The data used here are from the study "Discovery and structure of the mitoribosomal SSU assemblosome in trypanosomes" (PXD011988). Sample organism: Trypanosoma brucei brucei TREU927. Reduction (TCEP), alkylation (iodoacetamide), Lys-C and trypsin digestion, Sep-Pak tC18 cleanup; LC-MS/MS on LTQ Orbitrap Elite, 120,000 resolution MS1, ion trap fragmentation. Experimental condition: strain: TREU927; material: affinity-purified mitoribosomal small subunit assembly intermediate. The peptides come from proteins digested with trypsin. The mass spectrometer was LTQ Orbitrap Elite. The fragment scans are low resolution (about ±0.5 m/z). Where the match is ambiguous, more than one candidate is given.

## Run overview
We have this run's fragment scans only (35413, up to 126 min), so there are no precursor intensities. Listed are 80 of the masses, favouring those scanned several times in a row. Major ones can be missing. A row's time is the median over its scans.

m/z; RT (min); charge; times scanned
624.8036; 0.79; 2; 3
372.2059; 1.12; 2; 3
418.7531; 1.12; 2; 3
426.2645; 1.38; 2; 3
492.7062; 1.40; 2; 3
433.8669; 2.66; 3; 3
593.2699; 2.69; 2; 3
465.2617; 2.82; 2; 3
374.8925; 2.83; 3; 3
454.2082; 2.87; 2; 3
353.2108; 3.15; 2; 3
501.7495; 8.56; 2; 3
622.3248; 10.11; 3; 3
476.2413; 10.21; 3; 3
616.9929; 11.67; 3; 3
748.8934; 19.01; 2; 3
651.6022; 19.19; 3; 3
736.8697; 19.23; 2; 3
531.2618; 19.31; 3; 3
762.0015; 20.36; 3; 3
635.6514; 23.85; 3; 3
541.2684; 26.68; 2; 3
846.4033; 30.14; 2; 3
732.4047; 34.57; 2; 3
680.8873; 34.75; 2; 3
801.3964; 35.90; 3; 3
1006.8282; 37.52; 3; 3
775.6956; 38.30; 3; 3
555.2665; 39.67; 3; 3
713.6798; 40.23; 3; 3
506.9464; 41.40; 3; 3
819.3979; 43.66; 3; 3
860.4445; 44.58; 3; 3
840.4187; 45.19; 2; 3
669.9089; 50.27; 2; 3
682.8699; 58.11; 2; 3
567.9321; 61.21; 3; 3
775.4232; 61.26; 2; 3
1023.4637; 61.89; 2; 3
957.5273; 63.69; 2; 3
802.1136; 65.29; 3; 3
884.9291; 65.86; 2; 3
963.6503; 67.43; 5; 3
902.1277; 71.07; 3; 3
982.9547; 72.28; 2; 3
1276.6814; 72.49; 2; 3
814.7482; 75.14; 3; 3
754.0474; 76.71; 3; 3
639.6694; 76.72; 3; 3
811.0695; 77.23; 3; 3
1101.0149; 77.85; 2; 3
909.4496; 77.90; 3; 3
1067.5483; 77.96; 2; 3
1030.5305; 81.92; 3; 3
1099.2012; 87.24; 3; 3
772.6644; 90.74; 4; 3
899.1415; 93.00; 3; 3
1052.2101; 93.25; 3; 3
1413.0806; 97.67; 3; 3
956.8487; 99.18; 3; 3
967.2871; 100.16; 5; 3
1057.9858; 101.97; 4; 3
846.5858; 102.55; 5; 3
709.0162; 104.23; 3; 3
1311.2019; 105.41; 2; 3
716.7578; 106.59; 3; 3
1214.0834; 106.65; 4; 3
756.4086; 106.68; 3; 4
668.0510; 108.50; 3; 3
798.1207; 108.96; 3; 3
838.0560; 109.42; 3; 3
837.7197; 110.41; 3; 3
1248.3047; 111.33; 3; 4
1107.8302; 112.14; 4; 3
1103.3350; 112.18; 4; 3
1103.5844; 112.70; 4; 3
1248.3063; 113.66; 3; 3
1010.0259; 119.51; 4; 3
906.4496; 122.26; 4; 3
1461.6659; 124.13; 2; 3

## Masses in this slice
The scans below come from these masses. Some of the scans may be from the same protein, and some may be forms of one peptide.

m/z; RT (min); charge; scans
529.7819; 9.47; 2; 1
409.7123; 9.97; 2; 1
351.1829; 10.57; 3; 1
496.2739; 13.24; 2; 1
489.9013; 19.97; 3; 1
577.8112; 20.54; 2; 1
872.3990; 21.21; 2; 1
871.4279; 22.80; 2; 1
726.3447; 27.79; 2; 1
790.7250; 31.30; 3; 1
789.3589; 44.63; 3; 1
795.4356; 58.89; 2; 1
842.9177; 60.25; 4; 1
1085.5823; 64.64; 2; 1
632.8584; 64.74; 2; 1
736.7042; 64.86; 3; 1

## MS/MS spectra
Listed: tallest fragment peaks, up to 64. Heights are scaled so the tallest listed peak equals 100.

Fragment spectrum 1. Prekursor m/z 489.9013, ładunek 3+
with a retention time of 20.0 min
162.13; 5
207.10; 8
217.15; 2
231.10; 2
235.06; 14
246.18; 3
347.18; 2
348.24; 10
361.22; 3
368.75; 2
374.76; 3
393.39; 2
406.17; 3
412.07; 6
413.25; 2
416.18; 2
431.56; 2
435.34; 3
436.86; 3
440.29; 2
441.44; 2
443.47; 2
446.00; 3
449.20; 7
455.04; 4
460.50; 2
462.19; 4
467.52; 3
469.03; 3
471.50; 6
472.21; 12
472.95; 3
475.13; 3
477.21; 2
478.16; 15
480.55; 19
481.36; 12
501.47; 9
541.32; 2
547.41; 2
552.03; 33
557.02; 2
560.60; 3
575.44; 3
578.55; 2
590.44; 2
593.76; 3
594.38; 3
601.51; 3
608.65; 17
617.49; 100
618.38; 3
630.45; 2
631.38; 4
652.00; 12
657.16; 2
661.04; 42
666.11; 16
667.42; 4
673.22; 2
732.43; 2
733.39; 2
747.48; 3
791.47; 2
Peptide: FSMTLRPGDDNKS (very high, 99%)
Protein: Uncharacterized protein (Tb11.01.6710, Q381S8)
Interpreted peaks: 348.24 = y3 | 732.43 = y7 | 501.47 = y9++ | 552.03 = y10++ | 617.49 = y11++ | 661.04 = y12++ | 235.06 = b2 | 652.00 = y12-H2O++ | 207.10 = a2

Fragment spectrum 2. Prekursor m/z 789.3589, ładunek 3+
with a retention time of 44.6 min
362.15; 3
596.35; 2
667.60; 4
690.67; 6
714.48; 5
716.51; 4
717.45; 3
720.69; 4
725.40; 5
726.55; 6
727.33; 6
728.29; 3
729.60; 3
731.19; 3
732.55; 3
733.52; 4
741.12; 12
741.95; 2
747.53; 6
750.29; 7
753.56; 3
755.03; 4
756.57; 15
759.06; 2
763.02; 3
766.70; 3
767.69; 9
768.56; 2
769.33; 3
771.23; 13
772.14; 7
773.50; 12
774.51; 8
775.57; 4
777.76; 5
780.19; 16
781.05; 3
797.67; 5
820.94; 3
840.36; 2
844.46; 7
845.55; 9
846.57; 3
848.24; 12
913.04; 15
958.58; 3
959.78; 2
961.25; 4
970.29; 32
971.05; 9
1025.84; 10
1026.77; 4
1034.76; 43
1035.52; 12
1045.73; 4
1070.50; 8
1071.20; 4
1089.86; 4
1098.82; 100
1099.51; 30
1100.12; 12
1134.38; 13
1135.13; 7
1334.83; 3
Peptide: VAGAEDETLTSLDHSIMSC[Carbamidomethyl]SSR (very high, 99%)
Protein: Uncharacterized protein (Tb11.01.6710, Q381S8)
Interpreted peaks: 596.35 = y5 | 727.33 = y6 | 840.36 = y7 | 741.12 = y13++ | 797.67 = y14++ | 848.24 = y15++ | 970.29 = y17++ | 1034.76 = y18++ | 1098.82 = y20++ | 1134.38 = y21++ | 756.57 = y21+++ | 773.50 = b8 | 1025.84 = y18-H2O++ or y18-NH3++ | 728.29 = y6 M+1

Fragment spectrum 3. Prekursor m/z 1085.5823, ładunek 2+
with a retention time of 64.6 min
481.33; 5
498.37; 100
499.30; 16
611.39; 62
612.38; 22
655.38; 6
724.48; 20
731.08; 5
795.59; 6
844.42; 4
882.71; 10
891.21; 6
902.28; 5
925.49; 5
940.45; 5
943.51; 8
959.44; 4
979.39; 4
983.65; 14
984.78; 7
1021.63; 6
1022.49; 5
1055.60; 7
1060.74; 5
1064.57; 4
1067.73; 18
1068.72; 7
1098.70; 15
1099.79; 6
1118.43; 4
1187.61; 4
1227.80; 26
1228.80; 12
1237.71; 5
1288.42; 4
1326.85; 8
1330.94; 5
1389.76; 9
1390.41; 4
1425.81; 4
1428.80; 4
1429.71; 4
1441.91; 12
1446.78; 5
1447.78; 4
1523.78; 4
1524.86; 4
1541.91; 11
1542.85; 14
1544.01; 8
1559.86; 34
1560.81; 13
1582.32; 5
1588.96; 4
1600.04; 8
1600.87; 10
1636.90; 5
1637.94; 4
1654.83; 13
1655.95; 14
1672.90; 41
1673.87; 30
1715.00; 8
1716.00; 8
Peptide: ITQIDGTDVEDTSAIIPLIR (very high, 99%)
Protein: Uncharacterized protein (Tb11.01.6710, Q381S8)
Interpreted peaks: 498.37 = y4 | 611.39 = y5 | 724.48 = y6 | 795.59 = y7 | 882.71 = y8 | 983.65 = y9 | 1098.70 = y10 | 1227.80 = y11 | 1326.85 = y12 | 1441.91 = y13 | 1542.85 = y14 | 1600.04 = y15 | 1715.00 = y16 | 844.42 = b8 | 943.51 = b9 | 1187.61 = b11 | 1446.78 = b14 | 1559.86 = b15 | 1672.90 = b16 | 481.33 = y4-NH3 | 925.49 = b9-H2O | 1055.60 = b10-NH3 | 1428.80 = b14-H2O | 1429.71 = b14-NH3 | 1541.91 = b15-H2O | 1654.83 = b16-H2O | 1655.95 = b16-NH3 | 499.30 = y4 M+1 | 612.38 = y5 M+1 | 984.78 = y9 M+1 | 1099.79 = y10 M+1 | 1228.80 = y11 M+1 | 1447.78 = b14 M+1 | 1544.01 = y14 M+1 | 1560.81 = b15 M+1 | 1673.87 = b16 M+1 | 1716.00 = y16 M+1

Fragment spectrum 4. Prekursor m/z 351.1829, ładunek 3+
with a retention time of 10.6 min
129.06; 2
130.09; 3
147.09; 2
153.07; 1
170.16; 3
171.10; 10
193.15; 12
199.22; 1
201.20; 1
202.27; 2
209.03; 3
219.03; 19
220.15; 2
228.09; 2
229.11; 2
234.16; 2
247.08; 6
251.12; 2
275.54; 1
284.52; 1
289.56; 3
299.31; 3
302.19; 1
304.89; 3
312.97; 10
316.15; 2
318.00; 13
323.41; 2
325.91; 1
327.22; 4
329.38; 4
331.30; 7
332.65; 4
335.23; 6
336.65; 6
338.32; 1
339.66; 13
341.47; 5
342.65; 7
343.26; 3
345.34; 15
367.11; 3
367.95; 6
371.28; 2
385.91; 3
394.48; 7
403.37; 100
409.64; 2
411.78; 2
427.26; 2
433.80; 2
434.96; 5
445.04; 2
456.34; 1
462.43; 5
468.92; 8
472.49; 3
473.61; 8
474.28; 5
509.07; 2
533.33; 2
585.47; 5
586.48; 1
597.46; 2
Peptide: DMAHLLHSK (very high, 99%)
Protein: Uncharacterized protein (Tb11.01.6710, Q381S8)
Interpreted peaks: 234.16 = y2 | 371.28 = y3 | 403.37 = y7++ | 312.97 = y8+++ | 247.08 = b2 | 318.00 = b3 | 219.03 = a2 or b4-H2O++ | 345.34 = precursor-H2O+++

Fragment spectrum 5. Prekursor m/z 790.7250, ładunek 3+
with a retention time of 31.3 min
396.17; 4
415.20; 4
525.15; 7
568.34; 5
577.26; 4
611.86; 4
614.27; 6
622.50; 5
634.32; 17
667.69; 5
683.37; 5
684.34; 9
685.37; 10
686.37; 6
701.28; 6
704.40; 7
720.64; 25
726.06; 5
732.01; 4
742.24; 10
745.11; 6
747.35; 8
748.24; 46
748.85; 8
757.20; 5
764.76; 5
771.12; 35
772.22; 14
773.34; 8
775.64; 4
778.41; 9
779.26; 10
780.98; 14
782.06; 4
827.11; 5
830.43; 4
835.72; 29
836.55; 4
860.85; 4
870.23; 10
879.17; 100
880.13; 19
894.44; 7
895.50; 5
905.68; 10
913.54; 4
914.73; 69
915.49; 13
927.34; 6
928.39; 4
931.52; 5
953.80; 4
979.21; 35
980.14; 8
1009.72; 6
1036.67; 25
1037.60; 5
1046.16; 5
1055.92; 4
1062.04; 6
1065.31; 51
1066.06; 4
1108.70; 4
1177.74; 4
Peptide: GALGDEASETPSLFSVGSHGAKPR (high, 90%)
Protein: Uncharacterized protein (Tb11.01.6710, Q381S8)
Interpreted peaks: 720.64 = y14++ | 771.12 = y15++ | 835.72 = y16++ | 879.17 = y17++ | 914.73 = y18++ | 979.21 = y19++ | 1036.67 = y20++ | 1065.31 = y21++ | 748.24 = y22+++ | 614.27 = b7 | 701.28 = b8 | 830.43 = b9 | 931.52 = b10 | 870.23 = y17-H2O++ | 905.68 = y18-H2O++ | 742.24 = y22-H2O+++ | 683.37 = b8-H2O

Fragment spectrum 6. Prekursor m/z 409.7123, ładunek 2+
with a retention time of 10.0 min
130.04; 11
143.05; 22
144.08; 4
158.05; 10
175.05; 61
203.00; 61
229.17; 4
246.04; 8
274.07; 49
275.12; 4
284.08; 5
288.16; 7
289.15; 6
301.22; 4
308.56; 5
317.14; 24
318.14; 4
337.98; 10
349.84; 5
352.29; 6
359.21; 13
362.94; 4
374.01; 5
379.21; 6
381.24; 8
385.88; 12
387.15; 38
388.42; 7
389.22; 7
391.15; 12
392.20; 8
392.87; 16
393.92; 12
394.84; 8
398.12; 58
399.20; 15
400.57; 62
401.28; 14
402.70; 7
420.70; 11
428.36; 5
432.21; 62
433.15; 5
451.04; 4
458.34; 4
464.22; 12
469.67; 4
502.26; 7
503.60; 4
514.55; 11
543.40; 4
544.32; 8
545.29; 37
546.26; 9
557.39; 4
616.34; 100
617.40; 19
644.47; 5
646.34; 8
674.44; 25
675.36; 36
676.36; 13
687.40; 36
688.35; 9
Peptide: MAALDAAR (very high, 99%)
Protein: Uncharacterized protein (Tb11.01.6710, Q381S8)
Interpreted peaks: 317.14 = y3 | 432.21 = y4 | 545.29 = y5 | 616.34 = y6 | 687.40 = y7 | 203.00 = b2 | 274.07 = b3 | 387.15 = b4 | 502.26 = b5 | 158.05 = y1-NH3 | 229.17 = y2-NH3 | 359.21 = a4 | 175.05 = y1 or a2 | 400.57 = precursor-H2O++ | 433.15 = y4 M+1 | 546.26 = y5 M+1 | 617.40 = y6 M+1 | 688.35 = y7 M+1

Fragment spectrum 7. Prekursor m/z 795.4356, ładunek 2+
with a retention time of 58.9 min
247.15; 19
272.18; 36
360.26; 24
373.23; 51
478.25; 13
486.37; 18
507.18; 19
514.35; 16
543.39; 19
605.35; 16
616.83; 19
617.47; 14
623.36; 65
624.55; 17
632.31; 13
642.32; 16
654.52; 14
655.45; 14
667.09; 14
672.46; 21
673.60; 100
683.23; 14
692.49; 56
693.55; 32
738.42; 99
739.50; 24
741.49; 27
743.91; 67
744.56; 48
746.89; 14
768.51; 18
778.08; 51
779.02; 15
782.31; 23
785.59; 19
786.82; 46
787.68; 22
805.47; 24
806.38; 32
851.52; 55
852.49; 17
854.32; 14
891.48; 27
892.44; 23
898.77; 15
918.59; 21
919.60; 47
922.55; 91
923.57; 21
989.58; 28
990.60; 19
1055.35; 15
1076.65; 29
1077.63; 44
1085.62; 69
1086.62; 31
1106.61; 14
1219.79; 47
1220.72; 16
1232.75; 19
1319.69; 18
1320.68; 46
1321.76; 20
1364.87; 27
Peptide: LLTDASALLEETVSK (very high, 99%)
Protein: Uncharacterized protein (Tb11.01.6710, Q381S8)
Interpreted peaks: 692.49 = y6 | 805.47 = y7 | 918.59 = y8 | 989.58 = y9 | 1076.65 = y10 | 514.35 = b5 | 672.46 = b7 | 785.59 = b8 | 898.77 = b9 | 654.52 = b7-H2O | 486.37 = a5 | 786.82 = precursor-H2O++ | 693.55 = y6 M+1 | 990.60 = y9 M+1

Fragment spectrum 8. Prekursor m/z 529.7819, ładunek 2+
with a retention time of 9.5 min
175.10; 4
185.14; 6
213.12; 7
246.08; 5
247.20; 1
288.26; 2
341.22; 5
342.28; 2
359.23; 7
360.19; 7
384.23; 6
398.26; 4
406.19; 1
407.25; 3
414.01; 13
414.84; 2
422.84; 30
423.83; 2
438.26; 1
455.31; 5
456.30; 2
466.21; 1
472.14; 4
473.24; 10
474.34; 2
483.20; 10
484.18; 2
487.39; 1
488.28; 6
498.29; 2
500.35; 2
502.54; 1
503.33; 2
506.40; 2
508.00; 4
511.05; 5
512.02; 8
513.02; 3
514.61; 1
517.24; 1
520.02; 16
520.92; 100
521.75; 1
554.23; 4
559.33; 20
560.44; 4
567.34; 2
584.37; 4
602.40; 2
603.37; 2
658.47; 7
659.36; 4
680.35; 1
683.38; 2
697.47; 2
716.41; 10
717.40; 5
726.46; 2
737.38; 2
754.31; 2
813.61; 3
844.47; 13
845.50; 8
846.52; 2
Peptide: QSGQVAEALR (very high, 99%)
Protein: Uncharacterized protein (Tb11.01.6710, Q381S8)
Interpreted peaks: 175.10 = y1 | 288.26 = y2 | 359.23 = y3 | 488.28 = y4 | 559.33 = y5 | 658.47 = y6 | 500.35 = b5 | 341.22 = y3-H2O | 384.23 = b4-NH3 | 483.20 = b5-NH3 | 554.23 = b6-NH3 | 520.92 = precursor-H2O++ | 484.18 = b5-NH3 M+1 | 560.44 = y5 M+1

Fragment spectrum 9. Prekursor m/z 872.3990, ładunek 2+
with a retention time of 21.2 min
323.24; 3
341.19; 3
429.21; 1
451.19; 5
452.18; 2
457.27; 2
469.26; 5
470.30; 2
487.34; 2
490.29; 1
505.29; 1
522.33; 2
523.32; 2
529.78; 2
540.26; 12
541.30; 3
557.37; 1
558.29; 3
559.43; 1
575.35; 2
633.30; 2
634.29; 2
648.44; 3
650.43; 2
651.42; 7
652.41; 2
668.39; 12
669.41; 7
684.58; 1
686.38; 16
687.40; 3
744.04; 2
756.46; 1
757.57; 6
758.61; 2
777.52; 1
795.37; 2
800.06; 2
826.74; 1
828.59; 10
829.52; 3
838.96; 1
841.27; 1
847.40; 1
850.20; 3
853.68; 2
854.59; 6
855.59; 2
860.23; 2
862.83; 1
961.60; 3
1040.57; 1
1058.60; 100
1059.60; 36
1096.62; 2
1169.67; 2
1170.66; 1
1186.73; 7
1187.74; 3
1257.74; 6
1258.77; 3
Peptide: EGATQAQPPSESAWER (very high, 99%)
Protein: Uncharacterized protein (Tb11.01.6710, Q381S8)
Interpreted peaks: 648.44 = y5 | 961.60 = y8 | 1058.60 = y9 | 529.78 = y9++ | 1186.73 = y10 | 1257.74 = y11 | 558.29 = b6 | 686.38 = b7 | 1096.62 = b11 | 1169.67 = y10-NH3 | 341.19 = b4-H2O | 469.26 = b5-H2O | 540.26 = b6-H2O | 668.39 = b7-H2O | 559.43 = b6 M+1 | 687.40 = b7 M+1 | 1059.60 = y9 M+1 | 1170.66 = y10-NH3 M+1 | 1187.74 = y10 M+1 | 1258.77 = y11 M+1

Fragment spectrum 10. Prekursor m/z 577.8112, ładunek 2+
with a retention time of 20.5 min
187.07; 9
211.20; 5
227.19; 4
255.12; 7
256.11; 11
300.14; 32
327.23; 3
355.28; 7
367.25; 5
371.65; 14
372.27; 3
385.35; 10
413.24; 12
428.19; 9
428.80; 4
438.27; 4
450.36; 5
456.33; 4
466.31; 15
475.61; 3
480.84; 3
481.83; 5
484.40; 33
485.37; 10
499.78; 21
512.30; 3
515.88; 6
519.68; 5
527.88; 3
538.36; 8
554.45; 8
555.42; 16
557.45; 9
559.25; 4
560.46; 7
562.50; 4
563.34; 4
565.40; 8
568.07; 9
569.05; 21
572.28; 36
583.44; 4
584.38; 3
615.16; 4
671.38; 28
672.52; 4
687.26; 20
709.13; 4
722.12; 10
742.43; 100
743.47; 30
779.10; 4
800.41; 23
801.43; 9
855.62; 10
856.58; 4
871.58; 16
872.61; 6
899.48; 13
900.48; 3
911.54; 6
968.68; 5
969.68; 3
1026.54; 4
Peptide: GVVVEVPGGGER (very high, 98%)
Protein: Uncharacterized protein (Tb11.01.6710, Q381S8)
Interpreted peaks: 572.28 = y6 | 671.38 = y7 | 800.41 = y8 | 899.48 = y9 | 450.36 = y9++ | 499.78 = y10++ | 256.11 = b3 | 355.28 = b4 | 484.40 = b5 | 583.44 = b6 | 466.31 = b5-H2O | 565.40 = b6-H2O | 456.33 = a5 | 569.05 = precursor-H2O++ | 485.37 = b5 M+1 | 672.52 = y7 M+1 | 801.43 = y8 M+1 | 900.48 = y9 M+1

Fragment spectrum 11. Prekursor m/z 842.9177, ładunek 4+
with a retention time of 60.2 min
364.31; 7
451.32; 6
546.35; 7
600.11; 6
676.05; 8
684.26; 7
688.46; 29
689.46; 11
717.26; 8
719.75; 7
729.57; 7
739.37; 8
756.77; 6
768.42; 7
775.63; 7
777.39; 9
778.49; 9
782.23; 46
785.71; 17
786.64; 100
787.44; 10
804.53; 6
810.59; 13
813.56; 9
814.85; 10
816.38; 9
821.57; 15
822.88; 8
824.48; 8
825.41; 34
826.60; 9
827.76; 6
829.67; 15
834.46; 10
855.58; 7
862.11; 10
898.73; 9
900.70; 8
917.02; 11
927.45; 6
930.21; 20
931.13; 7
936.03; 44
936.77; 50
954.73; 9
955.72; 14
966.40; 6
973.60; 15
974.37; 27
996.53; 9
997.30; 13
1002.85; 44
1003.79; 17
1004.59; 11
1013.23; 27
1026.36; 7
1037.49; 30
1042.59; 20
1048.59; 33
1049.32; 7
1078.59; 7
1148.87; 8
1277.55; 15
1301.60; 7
Peptide: LIHSLGFESDNMDNLLHDITTGEKPIESSR (very high, 99%)
Protein: Uncharacterized protein (Tb11.01.6710, Q381S8)
Interpreted peaks: 688.46 = y6 | 816.38 = y7 | 785.71 = y14++ | 898.73 = y16++ | 955.72 = y17++ | 1013.23 = y18++ | 1078.59 = y19++ | 917.02 = y24+++ | 936.03 = y25+++ | 973.60 = y26+++ | 1048.59 = y28+++ | 364.31 = b3 | 451.32 = b4 | 768.42 = b7 | 900.70 = b16++ | 1026.36 = b18++ | 1277.55 = b23++ | 927.45 = y8-H2O | 546.35 = b5-H2O | 966.40 = b9-H2O | 1002.85 = y27+++ or y9 | 689.46 = y6 M+1

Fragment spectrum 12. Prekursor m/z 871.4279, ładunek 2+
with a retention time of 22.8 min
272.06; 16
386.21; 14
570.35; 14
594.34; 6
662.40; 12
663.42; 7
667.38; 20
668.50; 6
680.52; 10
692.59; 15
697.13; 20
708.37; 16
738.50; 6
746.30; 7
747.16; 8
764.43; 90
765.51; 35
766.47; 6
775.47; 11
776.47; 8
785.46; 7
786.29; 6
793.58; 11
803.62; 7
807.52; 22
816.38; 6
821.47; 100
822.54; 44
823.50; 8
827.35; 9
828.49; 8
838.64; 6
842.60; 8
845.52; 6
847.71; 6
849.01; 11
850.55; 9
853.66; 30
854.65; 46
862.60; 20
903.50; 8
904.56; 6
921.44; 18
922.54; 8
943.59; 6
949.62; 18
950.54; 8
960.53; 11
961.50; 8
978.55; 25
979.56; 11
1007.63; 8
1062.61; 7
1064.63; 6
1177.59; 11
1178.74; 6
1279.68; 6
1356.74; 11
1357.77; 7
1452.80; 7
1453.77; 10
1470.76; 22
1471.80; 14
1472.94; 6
Peptide: SYVSQDLQGPPPSNPR (very high, 99%)
Protein: Uncharacterized protein (Tb11.01.6710, Q381S8)
Interpreted peaks: 386.21 = y3 | 570.35 = y5 | 667.38 = y6 | 764.43 = y7 | 821.47 = y8 | 949.62 = y9 | 1062.61 = y10 | 1177.59 = y11 | 697.13 = y13++ | 680.52 = b6 | 793.58 = b7 | 921.44 = b8 | 978.55 = b9 | 1356.74 = b13 | 1470.76 = b14 | 662.40 = b6-H2O | 775.47 = b7-H2O | 903.50 = b8-H2O | 960.53 = b9-H2O | 1452.80 = b14-H2O | 1453.77 = b14-NH3 | 862.60 = precursor-H2O++ | 668.50 = y6 M+1 | 765.51 = y7 M+1 | 822.54 = y8 M+1 | 922.54 = b8 M+1 | 979.56 = b9 M+1 | 1178.74 = y11 M+1 | 1357.77 = b13 M+1 | 1471.80 = b14 M+1

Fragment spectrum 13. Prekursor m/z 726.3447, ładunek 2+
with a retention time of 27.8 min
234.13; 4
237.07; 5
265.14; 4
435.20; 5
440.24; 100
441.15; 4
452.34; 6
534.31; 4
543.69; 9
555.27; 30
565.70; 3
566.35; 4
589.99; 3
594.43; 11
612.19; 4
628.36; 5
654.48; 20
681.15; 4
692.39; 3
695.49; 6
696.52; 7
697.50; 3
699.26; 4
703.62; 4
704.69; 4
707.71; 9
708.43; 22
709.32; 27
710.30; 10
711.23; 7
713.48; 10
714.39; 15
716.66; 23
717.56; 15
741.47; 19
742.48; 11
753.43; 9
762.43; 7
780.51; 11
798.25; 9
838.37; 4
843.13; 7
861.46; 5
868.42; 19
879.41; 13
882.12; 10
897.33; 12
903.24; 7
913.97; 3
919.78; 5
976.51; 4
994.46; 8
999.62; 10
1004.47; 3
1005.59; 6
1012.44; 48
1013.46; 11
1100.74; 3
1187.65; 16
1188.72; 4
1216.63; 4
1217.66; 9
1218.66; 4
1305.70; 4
Peptide: TYSTMDVVDPPAR (very high, 99%)
Protein: Uncharacterized protein (Tb08.28L1.320, Q57YY3)
Interpreted peaks: 440.24 = y4 | 555.27 = y5 | 654.48 = y6 | 753.43 = y7 | 868.42 = y8 | 999.62 = y9 | 1187.65 = y11 | 594.43 = y11++ | 265.14 = b2 | 699.26 = b6 | 798.25 = b7 | 897.33 = b8 | 1012.44 = b9 | 435.20 = b4-H2O | 566.35 = b5-H2O | 681.15 = b6-H2O | 879.41 = b8-H2O | 994.46 = b9-H2O | 237.07 = a2 | 441.15 = y4 M+1 | 1013.46 = b9 M+1 | 1188.72 = y11 M+1

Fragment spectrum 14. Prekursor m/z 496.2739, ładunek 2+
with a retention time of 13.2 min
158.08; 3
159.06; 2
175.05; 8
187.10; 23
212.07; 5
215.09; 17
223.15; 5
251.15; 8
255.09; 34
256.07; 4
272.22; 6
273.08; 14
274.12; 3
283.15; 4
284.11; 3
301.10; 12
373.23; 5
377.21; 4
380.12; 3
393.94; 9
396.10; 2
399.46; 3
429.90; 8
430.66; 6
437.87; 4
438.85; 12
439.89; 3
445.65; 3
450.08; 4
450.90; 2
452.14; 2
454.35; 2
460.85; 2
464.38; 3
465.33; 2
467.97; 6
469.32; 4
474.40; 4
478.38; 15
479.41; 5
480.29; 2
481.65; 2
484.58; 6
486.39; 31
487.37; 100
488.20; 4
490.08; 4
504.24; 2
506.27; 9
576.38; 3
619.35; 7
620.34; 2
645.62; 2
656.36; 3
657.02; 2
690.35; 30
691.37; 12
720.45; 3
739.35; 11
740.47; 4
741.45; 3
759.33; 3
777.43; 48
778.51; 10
Peptide: TLGTLETTR (very high, 99%)
Protein: Uncharacterized protein (Tb11.01.6710, Q381S8)
Interpreted peaks: 175.05 = y1 | 377.21 = y3 | 506.27 = y4 | 619.35 = y5 | 720.45 = y6 | 777.43 = y7 | 215.09 = b2 | 272.22 = b3 | 373.23 = b4 | 486.39 = b5 | 158.08 = y1-NH3 | 759.33 = y7-H2O | 187.10 = a2 | 487.37 = precursor-H2O++ | 620.34 = y5 M+1 | 778.51 = y7 M+1

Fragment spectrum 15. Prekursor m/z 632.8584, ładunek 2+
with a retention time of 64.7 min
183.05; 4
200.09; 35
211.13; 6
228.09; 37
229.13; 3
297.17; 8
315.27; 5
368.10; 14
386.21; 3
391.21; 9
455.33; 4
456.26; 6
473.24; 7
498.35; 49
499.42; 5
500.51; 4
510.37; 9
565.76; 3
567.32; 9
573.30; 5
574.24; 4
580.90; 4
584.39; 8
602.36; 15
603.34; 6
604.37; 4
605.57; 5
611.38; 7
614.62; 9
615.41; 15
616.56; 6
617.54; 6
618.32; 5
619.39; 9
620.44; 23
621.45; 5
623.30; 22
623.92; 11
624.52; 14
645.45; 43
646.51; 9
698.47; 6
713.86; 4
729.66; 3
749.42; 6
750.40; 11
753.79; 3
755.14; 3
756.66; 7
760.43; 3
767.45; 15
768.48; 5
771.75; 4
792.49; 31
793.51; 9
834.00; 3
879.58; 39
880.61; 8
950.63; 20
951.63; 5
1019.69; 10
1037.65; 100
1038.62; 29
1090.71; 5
Peptide: NISASFFPLLR (very high, 99%)
Protein: Uncharacterized protein (Tb11.01.6710, Q381S8)
Interpreted peaks: 498.35 = y4 | 645.45 = y5 | 792.49 = y6 | 879.58 = y7 | 950.63 = y8 | 1037.65 = y9 | 228.09 = b2 | 315.27 = b3 | 386.21 = b4 | 473.24 = b5 | 620.44 = b6 | 767.45 = b7 | 1090.71 = b10 | 1019.69 = y9-H2O | 510.37 = y9-H2O++ | 211.13 = b2-NH3 | 297.17 = b3-H2O | 455.33 = b5-H2O | 456.26 = b5-NH3 | 602.36 = b6-H2O | 749.42 = b7-H2O | 750.40 = b7-NH3 | 200.09 = a2 | 623.92 = precursor-H2O++ | 499.42 = y4 M+1 | 621.45 = b6 M+1 | 646.51 = y5 M+1 | 768.48 = b7 M+1 | 793.51 = y6 M+1 | 880.61 = y7 M+1 | 951.63 = y8 M+1 | 1038.62 = y9 M+1

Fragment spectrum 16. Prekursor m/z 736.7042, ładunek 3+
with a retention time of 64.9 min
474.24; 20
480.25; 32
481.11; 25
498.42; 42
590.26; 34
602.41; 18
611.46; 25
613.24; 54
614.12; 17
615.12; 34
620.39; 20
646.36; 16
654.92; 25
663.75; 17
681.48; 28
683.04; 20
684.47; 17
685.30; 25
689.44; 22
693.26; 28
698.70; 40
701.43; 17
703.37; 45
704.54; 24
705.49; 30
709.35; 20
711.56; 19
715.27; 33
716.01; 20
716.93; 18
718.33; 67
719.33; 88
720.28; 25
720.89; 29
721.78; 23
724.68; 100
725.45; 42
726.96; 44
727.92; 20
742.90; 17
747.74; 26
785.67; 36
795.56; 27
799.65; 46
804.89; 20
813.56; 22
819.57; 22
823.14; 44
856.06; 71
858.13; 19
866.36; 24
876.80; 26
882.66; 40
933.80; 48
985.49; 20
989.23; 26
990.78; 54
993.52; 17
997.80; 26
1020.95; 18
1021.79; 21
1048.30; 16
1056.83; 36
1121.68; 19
Compared with scan 3, the neutral mass is about 37.94 Da heavier. Shared peaks include that scan's y4, y5, y6, y7 and y8.
Peptide: ITQIDGTDVEDTSAIIPLIR + a calcium ion in place of two protons (+37.947 Da) (site open) (high, 90%)
Protein: Uncharacterized protein (Tb11.01.6710, Q381S8)
Interpreted peaks: 498.42 = y4 | 611.46 = y5 | 724.68 = y6 | 795.56 = y7 | 882.66 = y8 | 819.57 = y15++ | 933.80 = y17++ | 997.80 = y18++ | 1048.30 = y19++ | 613.24 = b11++ | 742.90 = b14++ | 799.65 = b15++ | 856.06 = b16++ | 711.56 = b7-H2O

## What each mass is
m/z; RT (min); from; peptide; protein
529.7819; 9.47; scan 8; QSGQVAEALR; Uncharacterized protein (Q381S8)
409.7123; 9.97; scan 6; MAALDAAR; Uncharacterized protein (Q381S8)
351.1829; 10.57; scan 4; DMAHLLHSK; Uncharacterized protein (Q381S8)
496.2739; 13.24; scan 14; TLGTLETTR; Uncharacterized protein (Q381S8)
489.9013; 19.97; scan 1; FSMTLRPGDDNKS; Uncharacterized protein (Q381S8)
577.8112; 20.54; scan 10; GVVVEVPGGGER; Uncharacterized protein (Q381S8)
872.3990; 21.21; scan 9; EGATQAQPPSESAWER; Uncharacterized protein (Q381S8)
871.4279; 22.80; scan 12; SYVSQDLQGPPPSNPR; Uncharacterized protein (Q381S8)
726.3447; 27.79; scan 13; TYSTMDVVDPPAR; Tb08.28L1.320
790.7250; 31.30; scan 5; GALGDEASETPSLFSVGSHGAKPR; Uncharacterized protein (Q381S8)
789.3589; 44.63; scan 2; VAGAEDETLTSLDHSIMSC[Carbamidomethyl]SSR; Uncharacterized protein (Q381S8)
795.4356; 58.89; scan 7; LLTDASALLEETVSK; Uncharacterized protein (Q381S8)
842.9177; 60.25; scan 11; LIHSLGFESDNMDNLLHDITTGEKPIESSR; Uncharacterized protein (Q381S8)
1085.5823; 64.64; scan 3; ITQIDGTDVEDTSAIIPLIR; Uncharacterized protein (Q381S8)
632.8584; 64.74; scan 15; NISASFFPLLR; Uncharacterized protein (Q381S8)
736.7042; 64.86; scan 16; ITQIDGTDVEDTSAIIPLIR, carrying a calcium ion in place of two protons (+37.947 Da) at an undetermined site; Uncharacterized protein (Q381S8)

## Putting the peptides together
- Scans 1, 2, 3, 4, 5, 6, 7, 8, 9, 10, 11, 12, 14, 15 and 16: 14 peptides of Uncharacterized protein (Tb11.01.6710, Q381S8). These scans cover residues 48-77, 112-123, 279-315, 339-347, 517-532, 554-569, 585-595, 634-643, 784-807, 865-873, 925-932, 1040-1059 and 1064-1076 of its 1076 residues.